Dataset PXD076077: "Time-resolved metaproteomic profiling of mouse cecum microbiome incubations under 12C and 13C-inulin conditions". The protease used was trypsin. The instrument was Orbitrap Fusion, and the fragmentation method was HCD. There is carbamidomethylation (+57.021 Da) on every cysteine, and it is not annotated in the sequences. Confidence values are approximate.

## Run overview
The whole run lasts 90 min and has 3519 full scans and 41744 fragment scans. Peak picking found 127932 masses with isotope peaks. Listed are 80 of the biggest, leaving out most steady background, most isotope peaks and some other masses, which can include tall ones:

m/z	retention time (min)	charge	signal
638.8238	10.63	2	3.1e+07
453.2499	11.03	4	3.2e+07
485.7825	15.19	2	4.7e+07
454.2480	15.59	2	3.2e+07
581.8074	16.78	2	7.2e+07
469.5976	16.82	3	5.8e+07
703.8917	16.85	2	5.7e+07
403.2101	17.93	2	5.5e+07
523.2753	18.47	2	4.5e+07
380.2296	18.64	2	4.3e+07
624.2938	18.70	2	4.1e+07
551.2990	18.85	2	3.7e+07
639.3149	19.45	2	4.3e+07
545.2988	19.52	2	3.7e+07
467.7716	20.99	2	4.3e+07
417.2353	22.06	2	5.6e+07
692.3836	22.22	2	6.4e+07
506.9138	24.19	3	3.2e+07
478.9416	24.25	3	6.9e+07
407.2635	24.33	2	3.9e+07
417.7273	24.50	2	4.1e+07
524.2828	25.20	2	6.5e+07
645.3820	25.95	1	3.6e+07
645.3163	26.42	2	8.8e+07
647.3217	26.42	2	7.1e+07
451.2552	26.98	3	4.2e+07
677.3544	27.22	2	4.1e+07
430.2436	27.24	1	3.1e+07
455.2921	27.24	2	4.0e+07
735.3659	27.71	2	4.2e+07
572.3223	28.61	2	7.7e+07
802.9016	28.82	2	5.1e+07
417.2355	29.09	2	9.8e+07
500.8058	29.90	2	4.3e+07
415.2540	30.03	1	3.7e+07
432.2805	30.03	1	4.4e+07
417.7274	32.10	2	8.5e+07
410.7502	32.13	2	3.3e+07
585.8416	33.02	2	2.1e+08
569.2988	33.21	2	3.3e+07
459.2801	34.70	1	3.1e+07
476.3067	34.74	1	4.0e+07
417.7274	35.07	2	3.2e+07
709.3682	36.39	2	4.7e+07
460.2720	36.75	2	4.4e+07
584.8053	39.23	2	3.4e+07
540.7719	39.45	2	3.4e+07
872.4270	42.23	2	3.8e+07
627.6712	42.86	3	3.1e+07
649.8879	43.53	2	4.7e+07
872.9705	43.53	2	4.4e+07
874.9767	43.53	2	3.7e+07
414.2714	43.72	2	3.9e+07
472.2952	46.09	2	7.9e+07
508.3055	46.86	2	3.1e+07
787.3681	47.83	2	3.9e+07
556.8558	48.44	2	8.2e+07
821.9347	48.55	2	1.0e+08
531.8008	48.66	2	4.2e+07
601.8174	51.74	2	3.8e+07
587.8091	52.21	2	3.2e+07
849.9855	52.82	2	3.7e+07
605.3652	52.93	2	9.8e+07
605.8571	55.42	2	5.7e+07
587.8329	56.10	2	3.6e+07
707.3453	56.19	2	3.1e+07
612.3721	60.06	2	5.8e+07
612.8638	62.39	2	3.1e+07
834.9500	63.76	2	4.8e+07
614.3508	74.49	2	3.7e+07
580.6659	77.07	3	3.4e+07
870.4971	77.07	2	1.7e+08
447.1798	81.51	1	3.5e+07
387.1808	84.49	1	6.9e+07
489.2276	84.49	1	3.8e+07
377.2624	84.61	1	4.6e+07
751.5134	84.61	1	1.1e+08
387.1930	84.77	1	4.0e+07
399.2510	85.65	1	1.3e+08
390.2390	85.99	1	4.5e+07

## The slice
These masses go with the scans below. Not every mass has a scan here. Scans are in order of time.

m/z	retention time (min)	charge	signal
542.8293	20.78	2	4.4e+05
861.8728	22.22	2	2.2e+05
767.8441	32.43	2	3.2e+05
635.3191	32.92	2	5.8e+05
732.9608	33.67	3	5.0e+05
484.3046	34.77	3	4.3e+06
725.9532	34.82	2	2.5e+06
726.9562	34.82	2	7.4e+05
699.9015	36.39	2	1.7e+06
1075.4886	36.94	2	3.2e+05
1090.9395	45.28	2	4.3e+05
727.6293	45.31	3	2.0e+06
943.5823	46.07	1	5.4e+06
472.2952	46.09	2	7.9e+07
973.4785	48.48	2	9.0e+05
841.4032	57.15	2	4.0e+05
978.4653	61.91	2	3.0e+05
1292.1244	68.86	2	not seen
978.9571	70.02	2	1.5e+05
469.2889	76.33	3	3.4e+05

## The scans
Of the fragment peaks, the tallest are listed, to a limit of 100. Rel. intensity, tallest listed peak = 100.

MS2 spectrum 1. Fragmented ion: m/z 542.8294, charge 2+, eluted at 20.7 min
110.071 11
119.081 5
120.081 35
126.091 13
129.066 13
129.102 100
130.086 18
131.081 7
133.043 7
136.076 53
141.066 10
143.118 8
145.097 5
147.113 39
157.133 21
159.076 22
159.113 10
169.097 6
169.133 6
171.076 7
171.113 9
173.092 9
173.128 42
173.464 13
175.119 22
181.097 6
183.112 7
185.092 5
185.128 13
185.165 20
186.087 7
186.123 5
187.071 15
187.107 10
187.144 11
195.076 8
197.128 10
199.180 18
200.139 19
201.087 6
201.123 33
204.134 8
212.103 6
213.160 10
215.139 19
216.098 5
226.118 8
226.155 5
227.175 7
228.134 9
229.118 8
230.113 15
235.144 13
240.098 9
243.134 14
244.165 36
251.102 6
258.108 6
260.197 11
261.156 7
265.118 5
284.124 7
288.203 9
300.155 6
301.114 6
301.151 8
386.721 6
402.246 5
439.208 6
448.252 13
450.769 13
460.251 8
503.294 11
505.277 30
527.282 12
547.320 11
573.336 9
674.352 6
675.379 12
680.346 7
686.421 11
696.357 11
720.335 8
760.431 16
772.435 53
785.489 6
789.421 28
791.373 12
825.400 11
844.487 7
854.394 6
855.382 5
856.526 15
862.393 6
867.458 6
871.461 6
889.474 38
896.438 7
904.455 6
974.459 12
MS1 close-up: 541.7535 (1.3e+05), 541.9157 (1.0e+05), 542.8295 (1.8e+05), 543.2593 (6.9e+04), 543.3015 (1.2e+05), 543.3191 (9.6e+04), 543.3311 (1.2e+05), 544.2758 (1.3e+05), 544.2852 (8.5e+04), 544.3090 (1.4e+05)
Suggested sequence: LAKPAVPFGGK
Confidence in the match: 80%
Other candidates: IAKPAVPFGGK (15%)
These differ only by I and L, which have the same mass.
Interpreted peaks (first sequence): F immonium at 120.081 | y1-H2O at 129.102 | y1-NH3 at 130.086 | y1 at 147.113 | a2 at 157.133 | b2 at 185.128 | y2-H2O at 186.123 | y2-NH3 at 187.107 | y2 at 204.134 | y3 at 261.156 | y8^2+ at 386.721 | y9^2+ at 450.769 | y5 at 505.277 | y7 at 675.379 | y8 at 772.435
Likely also present: ADAESYLGEK, charge 2, m/z 541.75; its peaks: b2 at 187.071 | b3 at 258.108 | y6 at 696.357 | y7 at 825.400 | y8 at 896.438

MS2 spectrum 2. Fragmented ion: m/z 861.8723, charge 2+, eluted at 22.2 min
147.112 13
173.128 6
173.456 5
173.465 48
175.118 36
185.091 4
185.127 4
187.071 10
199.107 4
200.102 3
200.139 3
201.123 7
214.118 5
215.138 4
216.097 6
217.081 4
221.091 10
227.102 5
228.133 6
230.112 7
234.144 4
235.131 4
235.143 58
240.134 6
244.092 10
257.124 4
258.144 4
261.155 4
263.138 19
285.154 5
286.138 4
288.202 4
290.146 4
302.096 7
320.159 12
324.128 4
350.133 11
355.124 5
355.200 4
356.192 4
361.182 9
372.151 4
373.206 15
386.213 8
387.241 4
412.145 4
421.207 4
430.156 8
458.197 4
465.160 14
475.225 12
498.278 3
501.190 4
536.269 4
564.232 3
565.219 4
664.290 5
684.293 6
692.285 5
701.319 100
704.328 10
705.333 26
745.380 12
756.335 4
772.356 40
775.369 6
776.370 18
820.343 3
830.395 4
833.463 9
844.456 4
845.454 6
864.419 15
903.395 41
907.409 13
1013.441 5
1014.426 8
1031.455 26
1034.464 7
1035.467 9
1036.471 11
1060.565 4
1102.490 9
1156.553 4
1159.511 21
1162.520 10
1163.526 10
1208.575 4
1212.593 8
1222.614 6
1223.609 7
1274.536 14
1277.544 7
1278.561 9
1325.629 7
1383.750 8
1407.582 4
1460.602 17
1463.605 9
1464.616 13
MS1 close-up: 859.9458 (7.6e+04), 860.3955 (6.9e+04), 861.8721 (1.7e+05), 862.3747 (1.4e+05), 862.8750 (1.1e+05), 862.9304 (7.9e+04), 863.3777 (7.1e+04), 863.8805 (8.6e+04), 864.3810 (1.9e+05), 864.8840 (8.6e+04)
Suggested sequence: VYGEDGAQMAPENADR
Confidence in the match: 99%
Interpreted peaks: y1 at 175.118 | GE internal at 187.071 | PE-CO internal at 199.107 | AQ internal at 200.102 | EN-CO internal at 216.097 | YG internal at 221.091 | PE internal at 227.102 | a2 at 235.143 | EN internal at 244.092 | GAQ internal at 257.124 | b2 at 263.138 | y2 at 290.146 | GED internal at 302.096 | b3 at 320.159 | YGE internal at 350.133 | y3 at 361.182 | DGAQ internal at 372.151 | ENAD internal at 430.156 | y4-NH3 at 458.197 | YGED internal at 465.160 | y4 at 475.225 | b5 at 564.232 | a7 at 664.290 | y6-NH3 at 684.293 | b7 at 692.285 | y6 at 701.319 | y7 at 772.356 | b8 at 820.343 | y8 at 903.395 | y9-H2O at 1013.441 | y9-NH3 at 1014.426 | y9 at 1031.455 | y10 at 1102.490 | y11 at 1159.511 | y12 at 1274.536 | y14 at 1460.602

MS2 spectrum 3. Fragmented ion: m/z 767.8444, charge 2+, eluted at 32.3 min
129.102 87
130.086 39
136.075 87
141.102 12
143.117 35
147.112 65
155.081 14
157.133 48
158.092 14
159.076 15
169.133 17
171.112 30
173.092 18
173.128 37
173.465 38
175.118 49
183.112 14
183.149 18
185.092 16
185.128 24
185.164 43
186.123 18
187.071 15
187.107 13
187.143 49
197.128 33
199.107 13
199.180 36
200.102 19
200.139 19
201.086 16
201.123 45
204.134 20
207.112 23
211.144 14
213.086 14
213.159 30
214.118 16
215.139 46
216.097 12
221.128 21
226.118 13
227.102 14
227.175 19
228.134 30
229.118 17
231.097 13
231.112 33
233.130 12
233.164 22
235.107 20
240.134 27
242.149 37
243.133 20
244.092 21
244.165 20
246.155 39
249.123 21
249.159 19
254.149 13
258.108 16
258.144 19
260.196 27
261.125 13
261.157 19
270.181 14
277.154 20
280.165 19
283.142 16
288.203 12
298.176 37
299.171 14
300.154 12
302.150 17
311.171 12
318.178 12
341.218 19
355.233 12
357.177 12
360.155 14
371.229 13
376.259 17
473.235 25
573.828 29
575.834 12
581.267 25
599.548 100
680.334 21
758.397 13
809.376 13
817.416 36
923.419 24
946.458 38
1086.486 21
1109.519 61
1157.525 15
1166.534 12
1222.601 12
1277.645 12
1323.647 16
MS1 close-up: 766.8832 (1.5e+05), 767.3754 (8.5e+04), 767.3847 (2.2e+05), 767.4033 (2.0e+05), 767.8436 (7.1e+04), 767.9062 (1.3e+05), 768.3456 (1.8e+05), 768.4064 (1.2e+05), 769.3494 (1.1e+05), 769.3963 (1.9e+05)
Suggested sequence: FTEAYNEVGYDAR
Confidence in the match: 99%
Interpreted peaks: Y immonium at 136.075 | y1-NH3 at 158.092 | y1 at 175.118 | a2 at 221.128 | b2-H2O at 231.112 | y2 at 246.155 | b2 at 249.123 | b3-H2O at 360.155 | y5 at 581.267 | y6 at 680.334 | y7 at 809.376 | y8 at 923.419 | y9 at 1086.486 | y10 at 1157.525

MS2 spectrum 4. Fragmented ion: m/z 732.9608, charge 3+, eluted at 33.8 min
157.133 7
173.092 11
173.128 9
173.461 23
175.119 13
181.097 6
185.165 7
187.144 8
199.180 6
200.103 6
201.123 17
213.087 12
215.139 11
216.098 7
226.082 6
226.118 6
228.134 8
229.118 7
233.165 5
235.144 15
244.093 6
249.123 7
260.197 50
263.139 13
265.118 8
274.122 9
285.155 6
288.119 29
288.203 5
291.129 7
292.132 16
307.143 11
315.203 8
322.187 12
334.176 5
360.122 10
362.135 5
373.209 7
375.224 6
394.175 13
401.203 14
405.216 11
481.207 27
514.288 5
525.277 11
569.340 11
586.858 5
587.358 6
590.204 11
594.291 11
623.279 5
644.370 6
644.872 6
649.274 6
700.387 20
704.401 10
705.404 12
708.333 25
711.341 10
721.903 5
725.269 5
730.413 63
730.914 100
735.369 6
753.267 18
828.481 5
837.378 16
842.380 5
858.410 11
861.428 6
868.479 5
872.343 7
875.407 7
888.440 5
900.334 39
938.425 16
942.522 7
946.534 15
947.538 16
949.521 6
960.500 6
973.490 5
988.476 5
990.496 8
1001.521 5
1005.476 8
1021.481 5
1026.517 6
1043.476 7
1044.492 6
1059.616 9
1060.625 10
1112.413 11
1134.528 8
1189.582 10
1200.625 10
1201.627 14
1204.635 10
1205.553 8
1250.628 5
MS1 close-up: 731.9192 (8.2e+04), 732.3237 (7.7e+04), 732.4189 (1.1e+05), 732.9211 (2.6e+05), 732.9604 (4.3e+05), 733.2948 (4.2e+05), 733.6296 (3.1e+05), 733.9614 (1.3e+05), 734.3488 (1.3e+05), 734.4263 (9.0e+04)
Suggested sequence: YCEHYFPDM(+15.99)TENLSSCK
Confidence in the match: 99%
Interpreted peaks: y2 at 307.143 | y3 at 394.175 | y4 at 481.207 | b4 at 590.204 | y5 at 594.291 | y11^2+ at 649.274 | y6 at 708.333 | a5 at 725.269 | b5 at 753.267 | y7 at 837.378 | a6 at 872.343 | b6 at 900.334 | y8 at 938.425 | b8 at 1112.413

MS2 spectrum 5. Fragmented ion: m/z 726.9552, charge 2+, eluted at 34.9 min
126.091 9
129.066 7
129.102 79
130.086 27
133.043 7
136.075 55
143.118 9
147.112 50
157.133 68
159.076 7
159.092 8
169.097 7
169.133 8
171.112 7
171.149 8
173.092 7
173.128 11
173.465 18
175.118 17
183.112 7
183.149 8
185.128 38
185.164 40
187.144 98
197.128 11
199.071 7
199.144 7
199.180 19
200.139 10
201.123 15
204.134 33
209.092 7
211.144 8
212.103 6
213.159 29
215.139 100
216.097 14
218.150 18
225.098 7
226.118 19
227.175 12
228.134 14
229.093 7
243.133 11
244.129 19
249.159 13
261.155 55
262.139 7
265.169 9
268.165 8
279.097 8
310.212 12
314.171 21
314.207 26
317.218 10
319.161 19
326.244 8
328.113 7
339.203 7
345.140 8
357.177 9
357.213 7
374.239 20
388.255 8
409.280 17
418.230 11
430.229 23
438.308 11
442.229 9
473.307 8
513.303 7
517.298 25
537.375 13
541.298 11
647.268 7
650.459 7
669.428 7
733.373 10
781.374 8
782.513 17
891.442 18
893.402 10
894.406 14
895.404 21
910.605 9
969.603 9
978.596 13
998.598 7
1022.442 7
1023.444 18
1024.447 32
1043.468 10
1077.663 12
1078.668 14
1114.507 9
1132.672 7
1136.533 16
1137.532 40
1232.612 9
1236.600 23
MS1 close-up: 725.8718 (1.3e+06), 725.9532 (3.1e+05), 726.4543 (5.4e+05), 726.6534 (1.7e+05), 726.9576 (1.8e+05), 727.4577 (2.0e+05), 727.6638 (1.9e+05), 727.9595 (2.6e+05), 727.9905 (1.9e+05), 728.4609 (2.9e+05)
Suggested sequence: ALEAGVKPIVVINK as its M+2 isotope
Confidence in the match: 99%
Interpreted peaks: y1-H2O at 129.102 | y1-NH3 at 130.086 | y1 at 147.112 | a2 at 157.133 | b2 at 185.128 | AGV internal at 228.134 | y2-NH3 at 244.129 | y2 at 261.155 | PIV internal at 310.212 | b3 at 314.171 | EAGV internal at 357.177 | y3-NH3 at 357.213 | y3 at 374.239 | PIVV internal at 409.280 | VKPI internal at 438.308 | b5 at 442.229 | y4 at 473.307 | a6 at 513.303 | b6 at 541.298 | y7 at 782.513 | y8 at 910.605 | b10 at 978.596 | b11 at 1077.663 | b11 isotope at 1078.668

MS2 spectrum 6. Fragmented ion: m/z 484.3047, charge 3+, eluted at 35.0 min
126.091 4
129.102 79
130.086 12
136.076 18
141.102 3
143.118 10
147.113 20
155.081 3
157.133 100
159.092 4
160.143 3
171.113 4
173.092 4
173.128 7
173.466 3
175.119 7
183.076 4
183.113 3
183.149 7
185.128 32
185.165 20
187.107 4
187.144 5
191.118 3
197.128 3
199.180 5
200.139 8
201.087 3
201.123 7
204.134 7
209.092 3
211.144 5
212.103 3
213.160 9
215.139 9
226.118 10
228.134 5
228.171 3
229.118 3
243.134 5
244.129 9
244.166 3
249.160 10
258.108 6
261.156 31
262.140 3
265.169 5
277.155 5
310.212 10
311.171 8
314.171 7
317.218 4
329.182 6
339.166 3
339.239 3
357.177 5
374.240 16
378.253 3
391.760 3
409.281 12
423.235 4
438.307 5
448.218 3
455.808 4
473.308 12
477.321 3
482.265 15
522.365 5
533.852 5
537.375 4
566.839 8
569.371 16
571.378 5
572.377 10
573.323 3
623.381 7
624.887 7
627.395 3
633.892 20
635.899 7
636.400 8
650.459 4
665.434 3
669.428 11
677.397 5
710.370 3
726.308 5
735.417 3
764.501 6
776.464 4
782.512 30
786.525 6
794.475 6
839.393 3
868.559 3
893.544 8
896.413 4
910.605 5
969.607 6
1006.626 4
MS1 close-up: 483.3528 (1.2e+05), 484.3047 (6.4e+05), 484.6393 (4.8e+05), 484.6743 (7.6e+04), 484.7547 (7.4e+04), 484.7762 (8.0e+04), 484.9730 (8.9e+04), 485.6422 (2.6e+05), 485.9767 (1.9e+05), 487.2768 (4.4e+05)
Suggested sequence: ALEAGVKPIVVINK
Confidence in the match: 99%
Interpreted peaks: y1-H2O at 129.102 | y1-NH3 at 130.086 | y1 at 147.113 | a2 at 157.133 | b2 at 185.128 | AGV internal at 228.134 | y2-NH3 at 244.129 | EAG internal at 258.108 | y2 at 261.156 | PIV internal at 310.212 | b3 at 314.171 | KPI internal at 339.239 | EAGV internal at 357.177 | y3 at 374.240 | y7^2+ at 391.760 | PIVV internal at 409.281 | VKPI internal at 438.307 | y8^2+ at 455.808 | y4 at 473.308 | PIVVI internal at 522.365 | y10^2+ at 533.852 | y11^2+ at 569.371 | y5 at 572.377 | y12-H2O^2+ at 624.887 | y12^2+ at 633.892 | y7 at 782.512 | y8 at 910.605

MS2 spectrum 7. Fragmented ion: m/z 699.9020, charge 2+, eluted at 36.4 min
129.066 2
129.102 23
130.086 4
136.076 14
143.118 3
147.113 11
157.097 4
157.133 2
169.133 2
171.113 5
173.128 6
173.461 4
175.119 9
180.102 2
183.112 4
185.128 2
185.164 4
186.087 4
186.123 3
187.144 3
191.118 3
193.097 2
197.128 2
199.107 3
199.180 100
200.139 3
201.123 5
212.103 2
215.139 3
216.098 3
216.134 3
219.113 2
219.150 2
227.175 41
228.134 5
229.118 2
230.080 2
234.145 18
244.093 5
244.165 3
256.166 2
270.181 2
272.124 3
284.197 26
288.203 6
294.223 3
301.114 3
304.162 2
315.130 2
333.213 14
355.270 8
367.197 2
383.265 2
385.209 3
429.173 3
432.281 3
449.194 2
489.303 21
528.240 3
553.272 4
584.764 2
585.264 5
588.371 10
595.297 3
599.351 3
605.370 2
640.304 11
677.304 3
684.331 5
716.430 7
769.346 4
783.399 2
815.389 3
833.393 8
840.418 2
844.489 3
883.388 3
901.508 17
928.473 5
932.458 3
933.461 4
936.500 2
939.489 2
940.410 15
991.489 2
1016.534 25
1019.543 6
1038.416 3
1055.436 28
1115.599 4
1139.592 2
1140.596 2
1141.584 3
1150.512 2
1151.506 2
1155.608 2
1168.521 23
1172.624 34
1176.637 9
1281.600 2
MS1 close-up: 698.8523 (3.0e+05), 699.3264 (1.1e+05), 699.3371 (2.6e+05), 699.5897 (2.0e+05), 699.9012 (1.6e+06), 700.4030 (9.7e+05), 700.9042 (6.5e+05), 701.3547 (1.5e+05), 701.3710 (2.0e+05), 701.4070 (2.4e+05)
Suggested sequence: LIGVDGQQVGVVSK
Confidence in the match: 99%
Interpreted peaks: y1-H2O at 129.102 | y1-NH3 at 130.086 | IG-CO internal at 143.118 | y1 at 147.113 | GV internal at 157.097 | IG internal at 171.113 | GQ internal at 186.087 | a2 at 199.180 | QV-CO internal at 200.139 | y2-H2O at 216.134 | b2 at 227.175 | QV internal at 228.134 | y2 at 234.145 | VGV internal at 256.166 | IGV internal at 270.181 | GVD internal at 272.124 | b3 at 284.197 | DGQ internal at 301.114 | y3 at 333.213 | a4 at 355.270 | b4 at 383.265 | IGVD internal at 385.209 | DGQQ internal at 429.173 | y4 at 432.281 | y5 at 489.303 | y6 at 588.371 | y7 at 716.430 | y8 at 844.489 | y9 at 901.508 | y10 at 1016.534 | y11 at 1115.599 | y12-NH3 at 1155.608 | y12 at 1172.624

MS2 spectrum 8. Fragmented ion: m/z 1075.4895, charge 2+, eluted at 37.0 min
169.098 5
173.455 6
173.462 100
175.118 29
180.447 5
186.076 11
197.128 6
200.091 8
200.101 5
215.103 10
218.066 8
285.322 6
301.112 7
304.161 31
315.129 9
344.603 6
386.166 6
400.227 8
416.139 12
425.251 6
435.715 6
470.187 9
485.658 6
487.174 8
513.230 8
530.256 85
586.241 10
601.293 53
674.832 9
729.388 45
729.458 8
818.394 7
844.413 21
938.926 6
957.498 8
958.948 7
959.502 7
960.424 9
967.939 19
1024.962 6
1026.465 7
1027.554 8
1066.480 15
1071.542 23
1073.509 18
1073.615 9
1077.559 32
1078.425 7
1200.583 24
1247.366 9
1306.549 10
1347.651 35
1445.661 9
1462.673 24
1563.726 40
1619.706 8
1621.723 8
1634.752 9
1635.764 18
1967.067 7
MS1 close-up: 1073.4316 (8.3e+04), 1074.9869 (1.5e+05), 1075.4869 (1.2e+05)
Suggested sequence: HGGADFTPFDM(+15.99)IDKAPEER as its M+1 isotope
Confidence in the match: 85%
Other candidates: anything else (15%)
Interpreted peaks: y1 at 175.118 | GGAD internal at 301.112 | y2 at 304.161 | y4-NH3 at 513.230 | y4 at 530.256 | y5 at 601.293 | y6 at 729.388 | y7 at 844.413 | y8 at 957.498 | parent-NH3^2+ at 1066.480 | y12-H2O at 1445.661 | b15 at 1619.706

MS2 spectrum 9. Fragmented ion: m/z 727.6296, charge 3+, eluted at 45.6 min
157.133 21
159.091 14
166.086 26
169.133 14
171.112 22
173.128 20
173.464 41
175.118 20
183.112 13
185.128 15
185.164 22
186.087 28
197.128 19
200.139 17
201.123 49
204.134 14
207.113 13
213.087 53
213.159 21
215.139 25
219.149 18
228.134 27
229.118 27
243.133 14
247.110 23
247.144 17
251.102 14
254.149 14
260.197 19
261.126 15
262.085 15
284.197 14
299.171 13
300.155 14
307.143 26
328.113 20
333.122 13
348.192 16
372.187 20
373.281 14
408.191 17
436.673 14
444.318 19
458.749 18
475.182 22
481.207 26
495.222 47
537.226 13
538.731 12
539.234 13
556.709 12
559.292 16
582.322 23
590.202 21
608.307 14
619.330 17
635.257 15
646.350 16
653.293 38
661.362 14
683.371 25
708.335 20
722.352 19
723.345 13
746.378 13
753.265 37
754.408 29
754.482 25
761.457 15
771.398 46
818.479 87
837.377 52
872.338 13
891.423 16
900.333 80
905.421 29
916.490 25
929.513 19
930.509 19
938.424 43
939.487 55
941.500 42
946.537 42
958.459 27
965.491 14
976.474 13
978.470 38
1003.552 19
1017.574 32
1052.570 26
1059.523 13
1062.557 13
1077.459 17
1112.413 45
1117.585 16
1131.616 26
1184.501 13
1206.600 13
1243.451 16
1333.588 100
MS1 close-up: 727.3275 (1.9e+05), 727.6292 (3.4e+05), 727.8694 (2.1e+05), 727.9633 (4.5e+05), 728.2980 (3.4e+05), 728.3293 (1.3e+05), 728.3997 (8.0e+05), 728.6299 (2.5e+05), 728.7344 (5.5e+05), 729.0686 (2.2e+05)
Relative to scan 4, this peptide measures about 15.99 Da lighter. The peaks in common include scan 4's b5, b6, b8, y2, y4, y6, y7 and y8.
Suggested sequence: YCEHYFPDMTENLSSCK
Confidence in the match: 99%
Interpreted peaks: y2 at 307.143 | y4 at 481.207 | b8^2+ at 556.709 | b4 at 590.202 | y6 at 708.335 | b5 at 753.265 | y7 at 837.377 | a6 at 872.338 | b6 at 900.333 | y8 at 938.424 | b8 at 1112.413 | y10 at 1184.501 | b9 at 1243.451

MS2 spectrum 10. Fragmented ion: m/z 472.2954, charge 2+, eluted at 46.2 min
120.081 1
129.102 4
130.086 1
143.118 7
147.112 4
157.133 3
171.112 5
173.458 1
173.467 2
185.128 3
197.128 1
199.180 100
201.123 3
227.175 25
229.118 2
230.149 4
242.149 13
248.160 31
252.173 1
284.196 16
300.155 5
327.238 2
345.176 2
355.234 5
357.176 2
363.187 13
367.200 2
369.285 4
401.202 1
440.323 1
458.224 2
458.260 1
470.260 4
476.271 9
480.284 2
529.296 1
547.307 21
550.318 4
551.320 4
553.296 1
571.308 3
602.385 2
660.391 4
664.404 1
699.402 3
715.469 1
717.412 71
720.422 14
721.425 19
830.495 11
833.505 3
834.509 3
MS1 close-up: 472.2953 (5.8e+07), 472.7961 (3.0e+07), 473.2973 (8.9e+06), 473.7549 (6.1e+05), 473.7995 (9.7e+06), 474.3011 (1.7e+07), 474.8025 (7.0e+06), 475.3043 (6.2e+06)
Suggested sequence: LLGIALDTK
Confidence in the match: 99%
Interpreted peaks: y1-H2O at 129.102 | y1-NH3 at 130.086 | LG-CO internal at 143.118 | y1 at 147.112 | IA-CO internal at 157.133 | LG internal at 171.112 | IA internal at 185.128 | a2 at 199.180 | LD-CO internal at 201.123 | b2 at 227.175 | LD internal at 229.118 | y2-H2O at 230.149 | GIA internal at 242.149 | y2 at 248.160 | b3 at 284.196 | ALD internal at 300.155 | y3-H2O at 345.176 | LGIA internal at 355.234 | y3 at 363.187 | ALDT internal at 401.202 | y4-H2O at 458.260 | y4 at 476.271 | y5-H2O at 529.296 | y5 at 547.307 | y6 at 660.391 | y7-H2O at 699.402 | y7 at 717.412 | y8 at 830.495

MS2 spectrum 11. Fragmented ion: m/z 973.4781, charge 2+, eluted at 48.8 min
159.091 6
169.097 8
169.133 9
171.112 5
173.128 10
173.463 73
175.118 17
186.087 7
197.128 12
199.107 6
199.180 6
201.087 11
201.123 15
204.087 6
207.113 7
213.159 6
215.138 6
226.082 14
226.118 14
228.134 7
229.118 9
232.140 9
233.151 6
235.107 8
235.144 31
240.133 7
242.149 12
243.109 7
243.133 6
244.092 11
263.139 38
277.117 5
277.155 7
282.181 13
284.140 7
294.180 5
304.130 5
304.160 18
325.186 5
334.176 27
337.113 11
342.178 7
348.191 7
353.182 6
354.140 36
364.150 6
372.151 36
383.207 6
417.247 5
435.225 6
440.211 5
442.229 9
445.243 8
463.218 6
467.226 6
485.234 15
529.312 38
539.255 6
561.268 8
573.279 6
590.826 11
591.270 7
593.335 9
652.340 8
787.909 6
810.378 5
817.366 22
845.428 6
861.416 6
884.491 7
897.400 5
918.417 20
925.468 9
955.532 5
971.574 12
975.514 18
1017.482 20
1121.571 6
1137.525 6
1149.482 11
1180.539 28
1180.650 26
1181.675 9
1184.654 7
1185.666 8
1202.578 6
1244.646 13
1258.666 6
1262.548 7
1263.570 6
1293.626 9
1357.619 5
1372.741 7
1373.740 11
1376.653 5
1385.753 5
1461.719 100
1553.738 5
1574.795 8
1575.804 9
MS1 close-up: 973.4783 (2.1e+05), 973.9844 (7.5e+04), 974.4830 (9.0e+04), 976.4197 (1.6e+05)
Suggested sequence: ENQLPAIYVTPEATDER
Confidence in the match: 99%
Interpreted peaks: y1 at 175.118 | b2-H2O at 226.082 | b2 at 244.092 | LPA internal at 282.181 | y2 at 304.160 | AIY internal at 348.191 | b3-H2O at 354.140 | b3 at 372.151 | PAIY internal at 445.243 | b4-H2O at 467.226 | b4 at 485.234 | y5 at 591.270 | y14^2+ at 787.909 | y7 at 817.366 | y8 at 918.417 | y9 at 1017.482 | y10 at 1180.539 | y11 at 1293.626 | y13 at 1461.719 | y14 at 1574.795 | y14 isotope at 1575.804

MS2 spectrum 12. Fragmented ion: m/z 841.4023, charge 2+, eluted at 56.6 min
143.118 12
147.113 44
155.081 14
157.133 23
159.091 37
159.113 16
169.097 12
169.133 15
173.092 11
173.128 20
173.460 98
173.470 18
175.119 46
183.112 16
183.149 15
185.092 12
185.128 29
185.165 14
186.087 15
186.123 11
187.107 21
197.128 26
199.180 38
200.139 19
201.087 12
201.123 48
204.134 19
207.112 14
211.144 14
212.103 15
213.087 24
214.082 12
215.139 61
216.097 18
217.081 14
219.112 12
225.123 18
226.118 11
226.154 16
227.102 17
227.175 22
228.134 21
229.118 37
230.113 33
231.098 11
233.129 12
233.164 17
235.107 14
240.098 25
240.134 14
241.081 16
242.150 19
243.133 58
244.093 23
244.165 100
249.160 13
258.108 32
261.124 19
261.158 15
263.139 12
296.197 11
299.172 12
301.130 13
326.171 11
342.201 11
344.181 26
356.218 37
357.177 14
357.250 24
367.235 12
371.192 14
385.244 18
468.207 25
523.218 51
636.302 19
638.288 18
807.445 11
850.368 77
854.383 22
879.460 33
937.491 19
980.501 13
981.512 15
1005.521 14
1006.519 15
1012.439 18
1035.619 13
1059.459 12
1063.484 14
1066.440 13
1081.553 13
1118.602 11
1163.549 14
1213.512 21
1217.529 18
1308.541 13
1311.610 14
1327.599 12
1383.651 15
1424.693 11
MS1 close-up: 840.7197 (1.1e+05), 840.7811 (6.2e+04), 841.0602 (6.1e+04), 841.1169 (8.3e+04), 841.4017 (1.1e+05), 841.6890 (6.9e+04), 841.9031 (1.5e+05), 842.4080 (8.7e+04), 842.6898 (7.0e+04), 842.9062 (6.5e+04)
Suggested sequence: QELDDTTPYFDIPK
Confidence in the match: 99%
Interpreted peaks: y1 at 147.113 | y2-H2O at 226.154 | a2 at 230.113 | b2-H2O at 240.098 | b2-NH3 at 241.081 | y2 at 244.165 | b2 at 258.108 | y3 at 357.250 | b3 at 371.192 | b4-H2O at 468.207 | y7 at 879.460 | y8 at 980.501 | y8 isotope at 981.512 | y9 at 1081.553 | y11 at 1311.610 | y12 at 1424.693

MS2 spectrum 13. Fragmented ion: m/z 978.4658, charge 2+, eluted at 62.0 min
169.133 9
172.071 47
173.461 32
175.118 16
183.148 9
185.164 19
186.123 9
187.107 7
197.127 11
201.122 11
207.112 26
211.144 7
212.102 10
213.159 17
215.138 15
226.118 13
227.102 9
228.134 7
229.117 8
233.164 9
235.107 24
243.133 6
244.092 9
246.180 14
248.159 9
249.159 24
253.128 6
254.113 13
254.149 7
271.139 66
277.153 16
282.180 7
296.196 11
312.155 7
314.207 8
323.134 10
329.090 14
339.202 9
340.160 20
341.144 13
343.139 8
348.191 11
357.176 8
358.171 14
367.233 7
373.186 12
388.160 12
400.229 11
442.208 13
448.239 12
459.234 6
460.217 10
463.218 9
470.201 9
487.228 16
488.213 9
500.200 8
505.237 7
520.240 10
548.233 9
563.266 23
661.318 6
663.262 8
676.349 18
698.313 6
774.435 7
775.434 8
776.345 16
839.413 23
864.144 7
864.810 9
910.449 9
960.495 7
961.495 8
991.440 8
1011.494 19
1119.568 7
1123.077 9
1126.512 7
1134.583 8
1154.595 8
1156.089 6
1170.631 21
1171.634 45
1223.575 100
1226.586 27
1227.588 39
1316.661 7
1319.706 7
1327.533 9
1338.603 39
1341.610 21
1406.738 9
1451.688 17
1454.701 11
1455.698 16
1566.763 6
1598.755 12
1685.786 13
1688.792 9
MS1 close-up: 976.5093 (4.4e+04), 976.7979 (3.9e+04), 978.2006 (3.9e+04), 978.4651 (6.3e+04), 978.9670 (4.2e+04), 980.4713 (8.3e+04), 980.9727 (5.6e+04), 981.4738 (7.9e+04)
Suggested sequence: NGVSFIDPDTAYIDSDVK
Confidence in the match: 99%
Interpreted peaks: b2 at 172.071 | y2 at 246.180 | b3-H2O at 253.128 | b3-NH3 at 254.113 | b3 at 271.139 | b4-H2O at 340.160 | b4-NH3 at 341.144 | SFI internal at 348.191 | b4 at 358.171 | y4 at 448.239 | SFID internal at 463.218 | b5-H2O at 487.228 | b5-NH3 at 488.213 | b5 at 505.237 | PDTAY internal at 548.233 | y5 at 563.266 | PDTAYI internal at 661.318 | y6 at 676.349 | y7 at 839.413 | y8 at 910.449 | y9 at 1011.494 | y10 at 1126.512 | y11 at 1223.575 | y12 at 1338.603 | y13 at 1451.688 | y14 at 1598.755 | y15 at 1685.786

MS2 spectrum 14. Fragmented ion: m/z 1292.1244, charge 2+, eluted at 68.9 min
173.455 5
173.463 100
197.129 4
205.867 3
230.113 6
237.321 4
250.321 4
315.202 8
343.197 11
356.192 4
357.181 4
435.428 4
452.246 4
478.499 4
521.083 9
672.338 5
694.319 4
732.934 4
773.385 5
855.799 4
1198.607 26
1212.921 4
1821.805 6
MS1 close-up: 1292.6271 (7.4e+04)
Suggested sequence: none found

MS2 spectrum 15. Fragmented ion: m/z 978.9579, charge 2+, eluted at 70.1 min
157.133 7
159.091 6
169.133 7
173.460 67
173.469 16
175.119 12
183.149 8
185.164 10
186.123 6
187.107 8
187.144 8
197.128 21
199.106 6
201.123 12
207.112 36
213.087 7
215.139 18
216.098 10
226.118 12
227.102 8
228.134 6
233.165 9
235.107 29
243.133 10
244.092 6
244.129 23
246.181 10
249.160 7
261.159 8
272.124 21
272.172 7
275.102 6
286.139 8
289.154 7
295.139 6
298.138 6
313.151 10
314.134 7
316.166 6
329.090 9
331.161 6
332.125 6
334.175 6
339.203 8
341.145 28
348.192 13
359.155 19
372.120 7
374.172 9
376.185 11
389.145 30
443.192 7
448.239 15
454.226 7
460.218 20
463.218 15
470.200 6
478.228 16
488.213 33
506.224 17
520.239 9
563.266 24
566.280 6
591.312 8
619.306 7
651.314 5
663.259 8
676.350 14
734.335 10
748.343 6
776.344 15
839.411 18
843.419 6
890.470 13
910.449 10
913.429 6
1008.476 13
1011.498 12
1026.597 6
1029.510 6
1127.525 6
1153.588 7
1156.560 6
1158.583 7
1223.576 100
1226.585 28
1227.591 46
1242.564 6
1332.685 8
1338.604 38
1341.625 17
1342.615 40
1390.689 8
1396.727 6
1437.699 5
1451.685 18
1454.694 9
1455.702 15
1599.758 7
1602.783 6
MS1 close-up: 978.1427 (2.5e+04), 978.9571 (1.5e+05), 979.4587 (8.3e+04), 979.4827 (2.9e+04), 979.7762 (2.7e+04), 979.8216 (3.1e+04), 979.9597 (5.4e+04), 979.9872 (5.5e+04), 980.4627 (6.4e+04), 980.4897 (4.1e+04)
Compared with scan 13, the neutral mass is about 0.98 Da heavier. The peaks in common include that scan's y5, y6, y7, y8, y9, y11, y12 and y13. Moved by the same mass: that scan's b3 to 272.124, b4 to 359.155, b5 to 506.224.
Suggested sequence: N(+0.98)GVSFIDPDTAYIDSDVK
Confidence in the match: 98%
Interpreted peaks: a3 at 244.129 | y2 at 246.181 | b3 at 272.124 | PDT internal at 314.134 | VSF-H2O internal at 316.166 | a4 at 331.161 | VSF internal at 334.175 | b4-H2O at 341.145 | SFI internal at 348.192 | b4 at 359.155 | FID internal at 376.185 | y4 at 448.239 | SFID internal at 463.218 | a5 at 478.228 | b5-H2O at 488.213 | b5 at 506.224 | y5 at 563.266 | a6 at 591.312 | b6 at 619.306 | y6 at 676.350 | b7 at 734.335 | y7 at 839.411 | y8 at 910.449 | y9 at 1011.498 | y11 at 1223.576 | y12 at 1338.604 | y13 at 1451.685

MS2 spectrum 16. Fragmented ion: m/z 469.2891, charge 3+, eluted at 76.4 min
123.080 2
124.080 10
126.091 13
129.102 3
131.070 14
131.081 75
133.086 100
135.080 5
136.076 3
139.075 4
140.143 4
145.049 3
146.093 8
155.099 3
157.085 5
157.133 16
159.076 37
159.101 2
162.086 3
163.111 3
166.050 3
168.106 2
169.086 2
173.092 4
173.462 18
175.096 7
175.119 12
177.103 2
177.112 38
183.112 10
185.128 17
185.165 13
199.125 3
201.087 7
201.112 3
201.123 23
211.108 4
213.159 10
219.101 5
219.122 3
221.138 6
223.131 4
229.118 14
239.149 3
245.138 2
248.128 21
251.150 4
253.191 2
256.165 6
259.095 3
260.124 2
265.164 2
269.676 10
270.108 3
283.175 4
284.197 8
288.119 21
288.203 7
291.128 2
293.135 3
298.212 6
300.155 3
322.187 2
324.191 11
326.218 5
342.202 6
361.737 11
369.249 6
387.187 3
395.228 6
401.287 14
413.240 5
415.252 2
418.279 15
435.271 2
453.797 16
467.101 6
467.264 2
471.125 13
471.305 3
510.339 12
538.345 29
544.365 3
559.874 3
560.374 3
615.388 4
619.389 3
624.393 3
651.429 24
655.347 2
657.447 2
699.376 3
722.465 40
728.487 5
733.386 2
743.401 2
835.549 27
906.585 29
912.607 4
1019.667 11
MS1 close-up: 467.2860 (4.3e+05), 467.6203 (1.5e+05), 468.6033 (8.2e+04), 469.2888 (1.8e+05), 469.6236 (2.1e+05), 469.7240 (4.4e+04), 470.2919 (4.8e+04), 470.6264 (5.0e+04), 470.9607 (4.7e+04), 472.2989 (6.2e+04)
Suggested sequence: SAEVLALALHLLR
Confidence in the match: 99%
Interpreted peaks: a2 at 131.081 | LA-CO internal at 157.133 | b2 at 159.076 | AE-CO internal at 173.092 | y1 at 175.119 | LA internal at 185.128 | VL-CO internal at 185.165 | AE internal at 201.087 | EV-CO internal at 201.123 | EV-H2O internal at 211.108 | VL internal at 213.159 | EV internal at 229.118 | LH internal at 251.150 | ALA internal at 256.165 | a3 at 260.124 | y4^2+ at 269.676 | b3-H2O at 270.108 | VLA internal at 284.197 | b3 at 288.119 | y2 at 288.203 | LAL internal at 298.212 | AEV internal at 300.155 | ALH internal at 322.187 | EVL-H2O internal at 324.191 | y5^2+ at 326.218 | EVL internal at 342.202 | y6^2+ at 361.737 | LALA internal at 369.249 | b4 at 387.187 | y3 at 401.287 | AEVL internal at 413.240 | y7^2+ at 418.279 | LALH internal at 435.271 | y8^2+ at 453.797 | y9^2+ at 510.339 | y4 at 538.345 | y10^2+ at 559.874 | y10^2+ isotope at 560.374 | y11-H2O^2+ at 615.388 | y11^2+ at 624.393 | y5 at 651.429 | y6 at 722.465 | y7 at 835.549 | y8 at 906.585 | y9 at 1019.667

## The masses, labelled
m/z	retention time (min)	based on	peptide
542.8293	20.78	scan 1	LAKPAVPFGGK (I or L uncertain)
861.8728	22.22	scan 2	VYGEDGAQMAPENADR
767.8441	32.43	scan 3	FTEAYNEVGYDAR
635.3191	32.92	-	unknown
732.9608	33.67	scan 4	YCEHYFPDM(+15.99)TENLSSCK
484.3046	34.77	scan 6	ALEAGVKPIVVINK
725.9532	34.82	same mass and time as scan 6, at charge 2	ALEAGVKPIVVINK
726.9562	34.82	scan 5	ALEAGVKPIVVINK as its M+2 isotope
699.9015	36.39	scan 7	LIGVDGQQVGVVSK
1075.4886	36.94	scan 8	HGGADFTPFDM(+15.99)IDKAPEER as its M+1 isotope
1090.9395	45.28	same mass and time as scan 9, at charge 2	YCEHYFPDMTENLSSCK
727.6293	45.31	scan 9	YCEHYFPDMTENLSSCK
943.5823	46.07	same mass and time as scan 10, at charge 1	LLGIALDTK
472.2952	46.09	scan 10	LLGIALDTK
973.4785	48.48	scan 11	ENQLPAIYVTPEATDER
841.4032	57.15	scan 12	QELDDTTPYFDIPK
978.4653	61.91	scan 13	NGVSFIDPDTAYIDSDVK
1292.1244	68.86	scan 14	unknown
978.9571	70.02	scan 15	N(+0.98)GVSFIDPDTAYIDSDVK
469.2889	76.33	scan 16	SAEVLALALHLLR